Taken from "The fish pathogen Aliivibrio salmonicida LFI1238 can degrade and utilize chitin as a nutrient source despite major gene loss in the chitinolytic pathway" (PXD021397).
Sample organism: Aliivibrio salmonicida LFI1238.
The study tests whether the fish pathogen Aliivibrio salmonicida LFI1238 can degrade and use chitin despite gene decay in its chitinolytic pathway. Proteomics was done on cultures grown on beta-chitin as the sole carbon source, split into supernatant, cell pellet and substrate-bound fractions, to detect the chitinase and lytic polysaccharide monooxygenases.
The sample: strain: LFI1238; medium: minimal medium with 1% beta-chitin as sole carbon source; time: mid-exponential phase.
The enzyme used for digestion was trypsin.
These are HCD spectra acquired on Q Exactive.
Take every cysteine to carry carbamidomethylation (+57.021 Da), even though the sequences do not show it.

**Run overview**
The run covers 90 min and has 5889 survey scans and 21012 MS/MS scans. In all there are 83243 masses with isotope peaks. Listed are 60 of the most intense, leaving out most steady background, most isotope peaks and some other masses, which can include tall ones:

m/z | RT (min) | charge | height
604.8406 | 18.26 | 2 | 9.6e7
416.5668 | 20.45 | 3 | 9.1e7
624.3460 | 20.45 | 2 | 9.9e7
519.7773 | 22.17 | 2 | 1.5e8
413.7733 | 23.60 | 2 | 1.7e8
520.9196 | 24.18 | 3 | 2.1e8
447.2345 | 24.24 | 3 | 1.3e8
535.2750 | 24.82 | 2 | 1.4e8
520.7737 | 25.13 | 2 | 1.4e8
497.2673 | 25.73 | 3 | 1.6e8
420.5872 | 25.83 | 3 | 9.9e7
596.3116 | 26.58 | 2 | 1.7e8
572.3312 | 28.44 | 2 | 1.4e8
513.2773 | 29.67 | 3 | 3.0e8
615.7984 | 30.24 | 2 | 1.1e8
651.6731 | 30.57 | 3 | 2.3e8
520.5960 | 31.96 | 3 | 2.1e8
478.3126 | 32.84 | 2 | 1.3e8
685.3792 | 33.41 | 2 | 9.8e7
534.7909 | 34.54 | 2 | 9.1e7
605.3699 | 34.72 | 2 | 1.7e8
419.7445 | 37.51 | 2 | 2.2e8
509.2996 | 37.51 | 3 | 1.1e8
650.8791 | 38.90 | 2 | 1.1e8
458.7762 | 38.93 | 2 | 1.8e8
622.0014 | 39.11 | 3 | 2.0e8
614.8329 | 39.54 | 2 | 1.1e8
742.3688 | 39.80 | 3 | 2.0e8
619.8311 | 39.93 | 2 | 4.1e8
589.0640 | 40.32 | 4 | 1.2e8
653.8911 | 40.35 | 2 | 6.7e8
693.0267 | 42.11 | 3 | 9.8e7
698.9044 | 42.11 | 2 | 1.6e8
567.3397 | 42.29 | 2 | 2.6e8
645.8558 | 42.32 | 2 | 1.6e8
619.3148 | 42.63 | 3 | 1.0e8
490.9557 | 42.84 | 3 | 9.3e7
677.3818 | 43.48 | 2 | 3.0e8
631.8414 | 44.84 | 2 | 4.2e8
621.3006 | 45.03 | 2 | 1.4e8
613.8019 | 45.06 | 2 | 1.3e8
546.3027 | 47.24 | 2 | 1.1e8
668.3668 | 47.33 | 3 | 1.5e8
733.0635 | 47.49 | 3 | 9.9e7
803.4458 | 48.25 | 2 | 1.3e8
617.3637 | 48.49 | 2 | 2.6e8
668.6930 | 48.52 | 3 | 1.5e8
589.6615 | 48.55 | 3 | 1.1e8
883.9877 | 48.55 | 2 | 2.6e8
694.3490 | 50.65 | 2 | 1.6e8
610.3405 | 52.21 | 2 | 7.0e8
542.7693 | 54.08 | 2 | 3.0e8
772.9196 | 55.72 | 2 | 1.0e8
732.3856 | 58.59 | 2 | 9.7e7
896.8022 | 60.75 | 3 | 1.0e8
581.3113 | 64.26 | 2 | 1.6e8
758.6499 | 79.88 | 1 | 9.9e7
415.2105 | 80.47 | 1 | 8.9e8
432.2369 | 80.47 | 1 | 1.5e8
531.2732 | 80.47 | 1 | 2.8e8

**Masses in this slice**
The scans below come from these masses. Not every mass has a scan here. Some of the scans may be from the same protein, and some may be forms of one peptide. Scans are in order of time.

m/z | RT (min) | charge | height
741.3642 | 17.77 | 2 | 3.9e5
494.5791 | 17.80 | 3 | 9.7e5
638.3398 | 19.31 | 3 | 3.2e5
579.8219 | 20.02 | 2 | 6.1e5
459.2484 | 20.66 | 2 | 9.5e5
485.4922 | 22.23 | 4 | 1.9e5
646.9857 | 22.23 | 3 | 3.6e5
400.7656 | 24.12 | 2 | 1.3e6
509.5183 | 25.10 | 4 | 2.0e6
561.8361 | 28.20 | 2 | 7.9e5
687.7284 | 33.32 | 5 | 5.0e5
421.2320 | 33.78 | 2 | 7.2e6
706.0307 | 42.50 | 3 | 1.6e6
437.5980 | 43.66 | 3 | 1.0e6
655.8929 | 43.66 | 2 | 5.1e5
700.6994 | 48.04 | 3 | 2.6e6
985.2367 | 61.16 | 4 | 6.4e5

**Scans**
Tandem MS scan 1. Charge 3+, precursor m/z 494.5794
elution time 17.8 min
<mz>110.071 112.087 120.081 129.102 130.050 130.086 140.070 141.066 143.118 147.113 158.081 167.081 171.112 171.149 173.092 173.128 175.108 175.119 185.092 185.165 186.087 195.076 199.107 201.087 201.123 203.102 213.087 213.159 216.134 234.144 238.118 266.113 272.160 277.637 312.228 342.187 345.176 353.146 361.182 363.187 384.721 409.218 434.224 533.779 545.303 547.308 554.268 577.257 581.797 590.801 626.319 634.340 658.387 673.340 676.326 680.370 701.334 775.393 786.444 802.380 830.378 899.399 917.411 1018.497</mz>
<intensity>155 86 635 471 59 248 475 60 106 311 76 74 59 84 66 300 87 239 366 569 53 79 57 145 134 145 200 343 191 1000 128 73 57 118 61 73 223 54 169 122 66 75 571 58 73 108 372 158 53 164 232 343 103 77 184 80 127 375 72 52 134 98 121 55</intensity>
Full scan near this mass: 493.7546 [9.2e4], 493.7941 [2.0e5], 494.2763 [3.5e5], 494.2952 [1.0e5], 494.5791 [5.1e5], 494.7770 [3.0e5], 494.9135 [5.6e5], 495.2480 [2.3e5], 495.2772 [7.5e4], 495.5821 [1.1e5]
Assigned peaks:
mz,ion
147.113,y_1
234.144,y_2
363.187,y_3
434.224,y_4
547.308,y_5
634.340,y_6
533.779,y_9²⁺
590.801,y_10²⁺
626.319,y_11²⁺
129.102,y_1-H2O
130.086,y_1-NH3
216.134,y_2-H2O
345.176,y_3-H2O
173.092,y_3-H2O²⁺
581.797,y_10-H2O²⁺
213.087,b_2-H2O
554.268,b_5-H2O
277.637,b_5-H2O²⁺
701.334,b_6-H2O
830.378,b_7-H2O
917.411,b_8-H2O
203.102,a_2
173.128,int(SI-CO)
186.087,int(AN)
201.087,int(AE)
201.123,int(SI)
272.160,int(SIA)
342.187,int(ANR)
112.087,R-NH3 immonium
120.081,F immonium
Best match: ETANRFESIAESK
Confidence: 99%
Competing matches: none
Protein: Exported protein (VSAL_II0512, B6ERD3)

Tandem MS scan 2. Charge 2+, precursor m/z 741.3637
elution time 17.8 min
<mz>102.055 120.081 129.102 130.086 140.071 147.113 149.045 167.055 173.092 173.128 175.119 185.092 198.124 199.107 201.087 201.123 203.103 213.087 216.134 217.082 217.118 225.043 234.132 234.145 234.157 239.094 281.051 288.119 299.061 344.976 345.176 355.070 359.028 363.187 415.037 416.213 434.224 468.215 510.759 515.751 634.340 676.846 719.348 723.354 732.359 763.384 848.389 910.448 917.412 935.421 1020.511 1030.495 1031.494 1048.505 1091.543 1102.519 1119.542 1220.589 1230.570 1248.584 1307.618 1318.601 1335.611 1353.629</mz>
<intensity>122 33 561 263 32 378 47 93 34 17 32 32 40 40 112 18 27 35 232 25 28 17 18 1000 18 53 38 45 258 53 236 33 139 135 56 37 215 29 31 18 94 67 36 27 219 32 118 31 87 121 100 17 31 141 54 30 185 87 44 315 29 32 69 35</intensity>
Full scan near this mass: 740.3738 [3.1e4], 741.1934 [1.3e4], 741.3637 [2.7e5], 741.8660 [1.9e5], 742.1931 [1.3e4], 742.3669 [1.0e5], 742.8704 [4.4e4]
The same neutral mass as scan 1, at another charge and at about the same time. The peaks in common include scan 1's y_1, y_2, y_3, y_4 and y_6.
Assigned peaks:
mz,ion
147.113,y_1
234.145,y_2
363.187,y_3
434.224,y_4
634.340,y_6
763.384,y_7
910.448,y_8
676.846,y_12²⁺
719.348,b_6
848.389,b_7
935.421,b_8
468.215,b_8²⁺
1048.505,b_9
1119.542,b_10
1248.584,b_11
1335.611,b_12
129.102,y_1-H2O
130.086,y_1-NH3
216.134,y_2-H2O
217.118,y_2-NH3
345.176,y_3-H2O
416.213,y_4-H2O
213.087,b_2-H2O
917.412,b_8-H2O
1030.495,b_9-H2O
515.751,b_9-H2O²⁺
1102.519,b_10-NH3
1230.570,b_11-H2O
1318.601,b_12-NH3
102.055,a_1
203.103,a_2
1020.511,a_9
1091.543,a_10
1220.589,a_11
1307.618,a_12
732.359,precursor-H2O²⁺
173.092,int(TA)
173.128,int(SI-CO)
201.087,int(AE)
201.123,int(SI)
217.082,int(ES)
288.119,int(AES)
120.081,F immonium
Best match: ETANRFESIAESK
Confidence: 99%
Competing matches: none
Protein: Exported protein (VSAL_II0512, B6ERD3)

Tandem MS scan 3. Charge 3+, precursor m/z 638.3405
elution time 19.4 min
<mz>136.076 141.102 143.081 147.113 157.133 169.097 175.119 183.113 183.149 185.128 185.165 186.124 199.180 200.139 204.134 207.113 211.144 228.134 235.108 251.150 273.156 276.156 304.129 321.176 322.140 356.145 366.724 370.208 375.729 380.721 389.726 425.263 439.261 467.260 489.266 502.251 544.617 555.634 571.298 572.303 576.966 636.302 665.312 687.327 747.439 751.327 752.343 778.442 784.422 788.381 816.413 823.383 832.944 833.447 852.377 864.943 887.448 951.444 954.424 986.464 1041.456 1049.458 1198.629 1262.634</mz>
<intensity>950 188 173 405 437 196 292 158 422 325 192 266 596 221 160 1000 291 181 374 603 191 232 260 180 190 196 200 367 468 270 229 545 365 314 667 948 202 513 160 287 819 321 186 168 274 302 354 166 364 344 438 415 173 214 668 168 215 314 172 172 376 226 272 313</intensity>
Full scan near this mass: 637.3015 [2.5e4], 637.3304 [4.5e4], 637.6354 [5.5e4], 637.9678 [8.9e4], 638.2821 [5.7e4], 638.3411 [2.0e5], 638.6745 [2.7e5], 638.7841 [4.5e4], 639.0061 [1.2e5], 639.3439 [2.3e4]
Assigned peaks:
mz,ion
147.113,y_1
321.176,y_3
489.266,y_5
636.302,y_6
751.327,y_7
852.377,y_8
951.444,y_9
1262.634,y_12
816.413,y_16²⁺
544.617,y_16³⁺
864.943,y_17²⁺
576.966,y_17³⁺
185.128,b_2
572.303,y_6-CH4SO
687.327,y_7-CH4SO
788.381,y_8-CH4SO
887.448,y_9-CH4SO
1198.629,y_12-CH4SO
784.422,y_16-CH4SO²⁺
832.944,y_17-CH4SO²⁺
157.133,a_2
273.156,int(SGK)
370.208,int(PSGK)
467.260,int(PPSGK)
833.447,y_17-CH4SO²⁺ M+1
Best match: IAPPSGKPTLVTDM[+15.9949]PASSK
Confidence: 99%
Competing matches: none
Protein: Uncharacterized protein (VSAL_p320_07, B6ET50)

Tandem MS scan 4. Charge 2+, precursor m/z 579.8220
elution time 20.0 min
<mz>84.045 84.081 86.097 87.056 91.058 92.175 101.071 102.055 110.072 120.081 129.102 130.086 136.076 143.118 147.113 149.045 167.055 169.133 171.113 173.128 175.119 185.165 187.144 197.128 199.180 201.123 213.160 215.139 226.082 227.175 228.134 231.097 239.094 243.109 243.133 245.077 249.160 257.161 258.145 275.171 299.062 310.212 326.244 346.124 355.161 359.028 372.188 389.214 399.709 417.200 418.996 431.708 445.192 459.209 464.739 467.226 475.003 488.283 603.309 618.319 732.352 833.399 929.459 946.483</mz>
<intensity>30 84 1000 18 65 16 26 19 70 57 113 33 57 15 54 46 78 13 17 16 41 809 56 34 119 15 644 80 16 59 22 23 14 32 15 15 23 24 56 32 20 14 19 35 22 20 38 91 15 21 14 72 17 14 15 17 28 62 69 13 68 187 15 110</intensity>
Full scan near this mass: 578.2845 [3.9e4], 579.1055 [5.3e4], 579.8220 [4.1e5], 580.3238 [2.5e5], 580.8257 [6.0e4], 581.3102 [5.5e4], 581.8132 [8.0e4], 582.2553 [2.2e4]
Assigned peaks:
mz,ion
147.113,y_1
275.171,y_2
389.214,y_3
488.283,y_4
603.309,y_5
732.352,y_6
833.399,y_7
417.200,y_7²⁺
946.483,y_8
213.160,b_2
326.244,b_3
129.102,y_1-H2O
130.086,y_1-NH3
257.161,y_2-H2O
258.145,y_2-NH3
372.188,y_3-NH3
929.459,y_8-NH3
464.739,y_8-H2O²⁺
185.165,a_2
187.144,int(IT-CO)
197.128,int(IT-H2O)
199.180,int(LI-CO)
215.139,int(IT)
227.175,int(LI)
231.097,int(TE)
243.109,int(NQ)
245.077,int(ED)
346.124,int(TED)
445.192,int(TEDV)
459.209,int(ITED)
84.045,E-H2O immonium
84.081,K-NH3 immonium
86.097,L/I immonium
87.056,N immonium
101.071,Q immonium
102.055,E immonium
Best match: VLITEDVNQK
Confidence: 99%
Competing matches: none
Protein: Exported protein (VSAL_II0512, B6ERD3)

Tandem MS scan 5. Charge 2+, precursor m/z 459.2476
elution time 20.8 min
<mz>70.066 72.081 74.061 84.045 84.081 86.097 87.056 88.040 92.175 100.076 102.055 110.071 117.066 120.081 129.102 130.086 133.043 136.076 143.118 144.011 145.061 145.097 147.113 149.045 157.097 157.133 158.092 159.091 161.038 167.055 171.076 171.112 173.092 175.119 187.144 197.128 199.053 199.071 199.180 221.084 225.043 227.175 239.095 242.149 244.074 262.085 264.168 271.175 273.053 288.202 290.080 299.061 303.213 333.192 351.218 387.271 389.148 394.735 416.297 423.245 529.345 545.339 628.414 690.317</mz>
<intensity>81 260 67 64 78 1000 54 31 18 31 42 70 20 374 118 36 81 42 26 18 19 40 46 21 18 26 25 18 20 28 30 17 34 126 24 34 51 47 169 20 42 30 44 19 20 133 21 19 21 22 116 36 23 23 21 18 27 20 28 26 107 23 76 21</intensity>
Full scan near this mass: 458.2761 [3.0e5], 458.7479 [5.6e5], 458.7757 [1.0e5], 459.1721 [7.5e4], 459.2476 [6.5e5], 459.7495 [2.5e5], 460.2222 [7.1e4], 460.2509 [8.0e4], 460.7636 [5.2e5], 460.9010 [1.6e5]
Assigned peaks:
mz,ion
175.119,y_1
288.202,y_2
387.271,y_3
529.345,y_5
628.414,y_6
290.080,b_2
389.148,b_3
158.092,y_1-NH3
271.175,y_2-NH3
133.043,a_1
262.085,a_2
143.118,int(VA-CO)
171.112,int(VA)
242.149,int(VAA)
72.081,V immonium
84.045,E-H2O immonium
86.097,L/I immonium
102.055,E immonium
Best match: CEVAAVLR
Confidence: 99%
Competing matches: none
Protein: Large ribosomal subunit protein bL35 (rpmI, B6EN32)

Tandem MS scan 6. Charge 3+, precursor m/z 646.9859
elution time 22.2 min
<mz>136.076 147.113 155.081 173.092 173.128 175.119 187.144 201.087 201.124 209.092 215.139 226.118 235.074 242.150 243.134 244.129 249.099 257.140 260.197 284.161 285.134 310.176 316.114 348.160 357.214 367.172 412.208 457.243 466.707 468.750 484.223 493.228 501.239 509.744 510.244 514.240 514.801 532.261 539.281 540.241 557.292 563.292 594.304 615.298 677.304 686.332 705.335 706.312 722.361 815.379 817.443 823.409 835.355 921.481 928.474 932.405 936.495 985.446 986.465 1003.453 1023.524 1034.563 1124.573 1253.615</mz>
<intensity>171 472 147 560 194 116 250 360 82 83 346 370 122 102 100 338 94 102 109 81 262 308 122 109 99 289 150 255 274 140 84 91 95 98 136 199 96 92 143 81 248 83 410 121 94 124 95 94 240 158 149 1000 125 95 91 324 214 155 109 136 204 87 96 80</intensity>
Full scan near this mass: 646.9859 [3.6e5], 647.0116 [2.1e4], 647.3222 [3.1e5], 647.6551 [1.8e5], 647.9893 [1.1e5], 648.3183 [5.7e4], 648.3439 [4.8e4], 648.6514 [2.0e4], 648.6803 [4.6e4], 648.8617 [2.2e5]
Assigned peaks:
mz,ion
147.113,y_1
310.176,y_2
457.243,y_3
594.304,y_4
722.361,y_5
823.409,y_6
412.208,y_6²⁺
936.495,y_7
468.750,y_7²⁺
1023.524,y_8
1124.573,y_9
1253.615,y_10
201.087,b_2
316.114,b_3
557.292,b_5
686.332,b_6
815.379,b_7
1003.453,b_9
705.335,y_5-NH3
539.281,b_5-H2O
985.446,b_9-H2O
493.228,b_9-H2O²⁺
173.092,a_2
173.128,int(SI-CO)
187.144,int(IT-CO)
201.124,int(SI)
215.139,int(IT)
243.134,int(IE)
244.129,int(DK)
257.140,int(HF-CO)
285.134,int(HF)
357.214,int(DKI)
367.172,int(TQH)
514.240,int(TQHF)
136.076,Y immonium
Best match: AEDKIEETSITQHFYK
Confidence: 99%
Competing matches: none
Protein: ATP-independent RNA helicase (DEAD/DEAH box helicase) (dbpA, B6EQC8)

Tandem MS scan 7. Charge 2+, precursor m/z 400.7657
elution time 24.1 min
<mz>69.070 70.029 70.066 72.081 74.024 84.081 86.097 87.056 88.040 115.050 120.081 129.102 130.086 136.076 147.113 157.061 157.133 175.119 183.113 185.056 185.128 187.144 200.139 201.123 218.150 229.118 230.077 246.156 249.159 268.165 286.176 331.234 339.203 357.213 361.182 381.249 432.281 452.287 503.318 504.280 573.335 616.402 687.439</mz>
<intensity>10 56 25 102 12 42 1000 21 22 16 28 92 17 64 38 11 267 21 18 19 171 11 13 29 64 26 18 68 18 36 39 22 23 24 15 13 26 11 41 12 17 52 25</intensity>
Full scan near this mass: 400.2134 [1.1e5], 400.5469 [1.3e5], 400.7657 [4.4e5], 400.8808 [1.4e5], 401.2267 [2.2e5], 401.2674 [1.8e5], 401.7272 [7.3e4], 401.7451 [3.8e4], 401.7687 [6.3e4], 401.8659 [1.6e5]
Assigned peaks:
mz,ion
147.113,y_1
218.150,y_2
331.234,y_3
432.281,y_4
503.318,y_5
616.402,y_6
687.439,y_7
185.128,b_2
129.102,y_1-H2O
130.086,y_1-NH3
200.139,y_2-H2O
201.123,y_2-NH3
452.287,b_5-H2O
157.133,a_2
268.165,int(LAT-H2O)
286.176,int(LAT)
357.213,int(ALAT)
84.081,K-NH3 immonium
86.097,L/I immonium
Best match: LALATIAK
Confidence: 99%
Competing matches: none
Protein: Exported protein (VSAL_II0512, B6ERD3)

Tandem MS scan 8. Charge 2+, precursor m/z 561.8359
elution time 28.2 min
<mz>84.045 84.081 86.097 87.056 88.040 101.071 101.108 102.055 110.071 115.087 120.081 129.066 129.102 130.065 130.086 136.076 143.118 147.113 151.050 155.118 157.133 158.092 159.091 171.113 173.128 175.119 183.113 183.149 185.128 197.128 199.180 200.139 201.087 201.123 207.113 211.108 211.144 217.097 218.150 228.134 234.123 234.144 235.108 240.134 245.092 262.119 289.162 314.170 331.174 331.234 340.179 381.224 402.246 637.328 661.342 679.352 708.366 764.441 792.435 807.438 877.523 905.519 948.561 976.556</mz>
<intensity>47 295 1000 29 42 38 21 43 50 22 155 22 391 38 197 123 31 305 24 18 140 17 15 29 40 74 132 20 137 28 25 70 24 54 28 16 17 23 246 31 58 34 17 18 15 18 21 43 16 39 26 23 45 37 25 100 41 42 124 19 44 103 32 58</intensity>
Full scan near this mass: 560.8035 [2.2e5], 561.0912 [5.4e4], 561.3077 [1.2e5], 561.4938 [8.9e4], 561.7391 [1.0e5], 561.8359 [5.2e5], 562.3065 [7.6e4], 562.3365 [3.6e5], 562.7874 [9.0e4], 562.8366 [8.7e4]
Assigned peaks:
mz,ion
147.113,y_1
218.150,y_2
331.234,y_3
381.224,b_3
679.352,b_6
340.179,b_6²⁺
792.435,b_7
905.519,b_8
976.556,b_9
129.102,y_1-H2O
130.086,y_1-NH3
200.139,y_2-H2O
201.123,y_2-NH3
207.113,b_2-H2O
661.342,b_6-H2O
331.174,b_6-H2O²⁺
84.045,a_1
197.128,a_2
764.441,a_7
877.523,a_8
948.561,a_9
84.081,K-NH3 immonium
86.097,L/I immonium
87.056,N immonium
101.071,Q immonium
101.108,K immonium
Best match: [-17.0265]-QLRPNSLLAK
Confidence: 99%
Competing matches: none
Protein: Large ribosomal subunit protein bL35 (rpmI, B6EN32)
Likely also present: LAEVAGEYLR/2 at m/z 560.80, with y_1 175.119, b_2 185.128, b_3 314.170, y_5 637.328, y_6 708.366, y_7 807.438

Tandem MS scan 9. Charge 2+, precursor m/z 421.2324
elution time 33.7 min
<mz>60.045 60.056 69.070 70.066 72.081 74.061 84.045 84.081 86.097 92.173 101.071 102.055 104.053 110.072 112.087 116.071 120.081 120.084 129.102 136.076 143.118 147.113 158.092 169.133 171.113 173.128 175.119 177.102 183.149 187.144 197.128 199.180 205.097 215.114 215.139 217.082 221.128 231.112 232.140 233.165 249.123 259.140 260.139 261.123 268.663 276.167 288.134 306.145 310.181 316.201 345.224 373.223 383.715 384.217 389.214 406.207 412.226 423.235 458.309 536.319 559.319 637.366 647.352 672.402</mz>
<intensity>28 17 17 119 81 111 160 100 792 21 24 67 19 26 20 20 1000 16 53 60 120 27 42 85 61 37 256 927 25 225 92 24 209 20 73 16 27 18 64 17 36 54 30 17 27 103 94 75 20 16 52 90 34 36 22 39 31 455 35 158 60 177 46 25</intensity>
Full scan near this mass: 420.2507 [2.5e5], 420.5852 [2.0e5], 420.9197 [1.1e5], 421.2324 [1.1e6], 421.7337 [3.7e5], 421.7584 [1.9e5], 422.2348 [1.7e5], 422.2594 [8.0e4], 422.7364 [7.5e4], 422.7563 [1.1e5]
Assigned peaks:
mz,ion
175.119,y_1
276.167,y_2
423.235,y_3
536.319,y_4
268.663,y_4²⁺
637.366,y_5
205.097,b_2
306.145,b_3
158.092,y_1-NH3
259.140,y_2-NH3
406.207,y_3-NH3
310.181,y_5-H2O²⁺
383.715,y_6-H2O²⁺
288.134,b_3-H2O
177.102,a_2
412.226,precursor-H2O²⁺
187.144,int(TL-CO)
197.128,int(TL-H2O)
215.139,int(TL)
221.128,int(FT-CO)
231.112,int(FT-H2O)
249.123,int(FT)
74.061,T immonium
86.097,L/I immonium
112.087,R-NH3 immonium
120.081,F immonium
Best match: GFTLFTR
Confidence: 99%
Competing matches: none
Protein: Exported protein (VSAL_II0512, B6ERD3)

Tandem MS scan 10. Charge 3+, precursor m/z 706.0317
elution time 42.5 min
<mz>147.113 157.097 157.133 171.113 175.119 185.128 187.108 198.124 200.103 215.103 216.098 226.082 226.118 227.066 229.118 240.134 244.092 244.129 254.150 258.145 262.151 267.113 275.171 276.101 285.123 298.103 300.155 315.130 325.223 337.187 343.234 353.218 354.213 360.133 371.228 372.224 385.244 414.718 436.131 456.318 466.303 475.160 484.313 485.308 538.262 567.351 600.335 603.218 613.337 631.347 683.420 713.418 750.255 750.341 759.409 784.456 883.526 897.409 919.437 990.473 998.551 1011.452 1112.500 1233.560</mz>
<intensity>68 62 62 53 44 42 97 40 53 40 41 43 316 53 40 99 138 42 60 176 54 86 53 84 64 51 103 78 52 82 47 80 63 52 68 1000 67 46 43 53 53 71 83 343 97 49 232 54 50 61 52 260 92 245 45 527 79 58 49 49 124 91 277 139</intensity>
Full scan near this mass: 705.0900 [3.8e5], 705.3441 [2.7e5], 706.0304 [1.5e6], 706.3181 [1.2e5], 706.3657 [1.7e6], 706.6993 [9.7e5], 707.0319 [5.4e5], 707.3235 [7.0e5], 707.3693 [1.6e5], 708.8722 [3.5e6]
Assigned peaks:
mz,ion
147.113,y_1
275.171,y_2
372.224,y_3
485.308,y_4
600.335,y_5
713.418,y_6
784.456,y_7
883.526,y_8
998.551,y_9
157.097,b_2
258.145,b_3
371.228,b_4
484.313,b_5
631.347,b_6
759.409,b_7
919.437,b_8
990.473,b_9
1233.560,b_11
354.213,y_3-H2O
240.134,b_3-H2O
353.218,b_4-H2O
466.303,b_5-H2O
567.351,b_6-CH4SO
613.337,b_6-H2O
343.234,a_4
456.318,a_5
157.133,int(AI-CO)
171.113,int(VA)
185.128,int(AI)
187.108,int(DV-CO)
198.124,int(PQ-CO)
200.103,int(AQ)
215.103,int(DV)
216.098,int(QD-CO)
226.118,int(PQ)
229.118,int(ID)
244.092,int(QD)
276.101,int(M[+15.9949]Q)
300.155,int(AID)
315.130,int(AQD)
360.133,int(QCA)
385.244,int(GTLL)
436.131,int(M[+15.9949]QC)
475.160,int(CAQD)
Best match: VGTLLM[+15.9949]QCAQDVAIDLPQK
Confidence: 99%
Competing matches: none
Protein: Exported protein (VSAL_II0512, B6ERD3)

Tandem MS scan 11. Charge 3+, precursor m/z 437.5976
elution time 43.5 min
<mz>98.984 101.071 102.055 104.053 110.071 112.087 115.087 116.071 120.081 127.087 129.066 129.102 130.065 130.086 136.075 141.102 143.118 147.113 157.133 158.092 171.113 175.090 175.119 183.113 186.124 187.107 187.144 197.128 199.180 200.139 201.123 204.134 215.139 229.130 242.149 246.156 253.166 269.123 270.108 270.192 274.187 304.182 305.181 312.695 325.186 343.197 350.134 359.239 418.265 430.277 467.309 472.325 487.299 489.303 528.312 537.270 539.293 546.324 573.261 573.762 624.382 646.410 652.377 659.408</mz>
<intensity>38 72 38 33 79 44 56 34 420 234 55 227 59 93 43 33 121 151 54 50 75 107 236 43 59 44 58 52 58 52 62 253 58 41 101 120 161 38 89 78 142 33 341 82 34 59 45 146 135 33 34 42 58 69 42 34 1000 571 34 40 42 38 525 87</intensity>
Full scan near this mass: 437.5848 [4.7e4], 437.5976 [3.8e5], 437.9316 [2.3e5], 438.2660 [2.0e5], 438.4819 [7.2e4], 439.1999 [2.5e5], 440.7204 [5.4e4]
Assigned peaks:
mz,ion
147.113,y_1
204.134,y_2
305.181,y_3
418.265,y_4
489.303,y_5
546.324,y_6
659.408,y_7
270.192,b_2
539.293,b_5
652.377,b_6
129.102,y_1-H2O
130.086,y_1-NH3
186.124,y_2-H2O
187.107,y_2-NH3
201.123,y_4-NH3²⁺
528.312,y_6-H2O
253.166,b_2-NH3
127.087,b_2-NH3²⁺
175.119,b_3-H2O²⁺
624.382,a_6
101.071,int(GA-CO)
129.066,int(GA)
143.118,int(LG-CO)
171.113,int(LG)
187.144,int(LT-CO)
197.128,int(LT-H2O)
215.139,int(LT)
242.149,int(LGA)
270.108,int(PGD)
343.197,int(GALT)
112.087,R-NH3 immonium
Best match: LRPGDILGALTGK
Confidence: 99%
Competing matches: none
Protein: ATP-independent RNA helicase (DEAD/DEAH box helicase) (dbpA, B6EQC8)

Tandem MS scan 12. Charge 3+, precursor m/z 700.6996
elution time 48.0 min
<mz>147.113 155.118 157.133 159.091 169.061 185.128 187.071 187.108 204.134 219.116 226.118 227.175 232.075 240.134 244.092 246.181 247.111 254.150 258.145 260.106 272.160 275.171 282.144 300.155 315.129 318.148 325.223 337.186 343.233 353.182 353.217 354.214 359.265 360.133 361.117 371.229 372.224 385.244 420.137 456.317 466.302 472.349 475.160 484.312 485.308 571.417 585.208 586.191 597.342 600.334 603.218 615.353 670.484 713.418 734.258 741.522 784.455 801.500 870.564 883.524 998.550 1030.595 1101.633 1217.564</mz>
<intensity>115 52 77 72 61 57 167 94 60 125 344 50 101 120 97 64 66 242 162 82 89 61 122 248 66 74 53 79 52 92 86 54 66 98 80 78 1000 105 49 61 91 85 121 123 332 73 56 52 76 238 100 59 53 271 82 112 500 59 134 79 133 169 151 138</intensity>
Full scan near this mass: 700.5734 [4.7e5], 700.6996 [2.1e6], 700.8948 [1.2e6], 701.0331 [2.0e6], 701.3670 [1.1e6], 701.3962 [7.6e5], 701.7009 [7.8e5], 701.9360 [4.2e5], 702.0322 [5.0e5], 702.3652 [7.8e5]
Against scan 10, this peptide measures about 16.00 Da lighter. Recurring here: scan 10's y_2, y_3, y_4, y_5, y_6, y_7, y_8 and y_9. Moved by the same mass: scan 10's b_6 to 615.353, b_11 to 1217.564.
Assigned peaks:
mz,ion
147.113,y_1
275.171,y_2
372.224,y_3
485.308,y_4
600.334,y_5
713.418,y_6
784.455,y_7
883.524,y_8
998.550,y_9
258.145,b_3
371.229,b_4
484.312,b_5
615.353,b_6
1217.564,b_11
354.214,y_3-H2O
240.134,b_3-H2O
353.217,b_4-H2O
466.302,b_5-H2O
597.342,b_6-H2O
343.233,a_4
456.317,a_5
157.133,int(AI-CO)
185.128,int(AI)
226.118,int(PQ)
227.175,int(LL)
232.075,int(CA)
244.092,int(QD)
254.150,int(GTL-H2O)
260.106,int(MQ)
272.160,int(GTL)
300.155,int(AID)
315.129,int(AQD)
360.133,int(QCA)
385.244,int(GTLL)
420.137,int(MQC)
475.160,int(CAQD)
Best match: VGTLLMQCAQDVAIDLPQK
Confidence: 99%
Competing matches: none
Protein: Exported protein (VSAL_II0512, B6ERD3)

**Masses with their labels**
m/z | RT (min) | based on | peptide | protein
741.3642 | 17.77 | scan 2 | ETANRFESIAESK | Exported protein (B6ERD3)
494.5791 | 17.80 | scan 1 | ETANRFESIAESK | Exported protein (B6ERD3)
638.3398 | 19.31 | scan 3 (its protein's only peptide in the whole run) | IAPPSGKPTLVTDM[+15.9949]PASSK | Uncharacterized protein (B6ET50) (rests on one peptide)
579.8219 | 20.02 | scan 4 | VLITEDVNQK | Exported protein (B6ERD3)
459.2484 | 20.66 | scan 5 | CEVAAVLR | rpmI
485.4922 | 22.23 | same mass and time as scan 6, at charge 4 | AEDKIEETSITQHFYK | dbpA
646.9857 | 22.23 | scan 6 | AEDKIEETSITQHFYK | dbpA
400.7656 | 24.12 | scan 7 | LALATIAK | Exported protein (B6ERD3)
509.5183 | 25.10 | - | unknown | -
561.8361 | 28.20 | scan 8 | [-17.0265]-QLRPNSLLAK | rpmI
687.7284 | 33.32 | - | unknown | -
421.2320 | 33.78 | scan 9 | GFTLFTR | Exported protein (B6ERD3)
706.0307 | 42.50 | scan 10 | VGTLLM[+15.9949]QCAQDVAIDLPQK | Exported protein (B6ERD3)
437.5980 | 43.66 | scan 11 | LRPGDILGALTGK | dbpA
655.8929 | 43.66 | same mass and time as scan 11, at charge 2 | LRPGDILGALTGK | dbpA
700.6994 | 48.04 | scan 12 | VGTLLMQCAQDVAIDLPQK | Exported protein (B6ERD3)
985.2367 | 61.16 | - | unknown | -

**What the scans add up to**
- Scans 1, 2, 4, 7, 9, 10 and 12: 5 peptides of Exported protein (VSAL_II0512, B6ERD3). These scans cover residues 37-56, 83-111 and 145-152 of its 152 residues.
- Scans 5 and 8: 2 peptides of Large ribosomal subunit protein bL35 (rpmI, B6EN32). These scans cover residues 42-59 of its 64 residues.
- Scans 6 and 11: 2 peptides of ATP-independent RNA helicase (DEAD/DEAH box helicase) (dbpA, B6EQC8). These scans cover residues 208-223 and 399-411 of its 462 residues.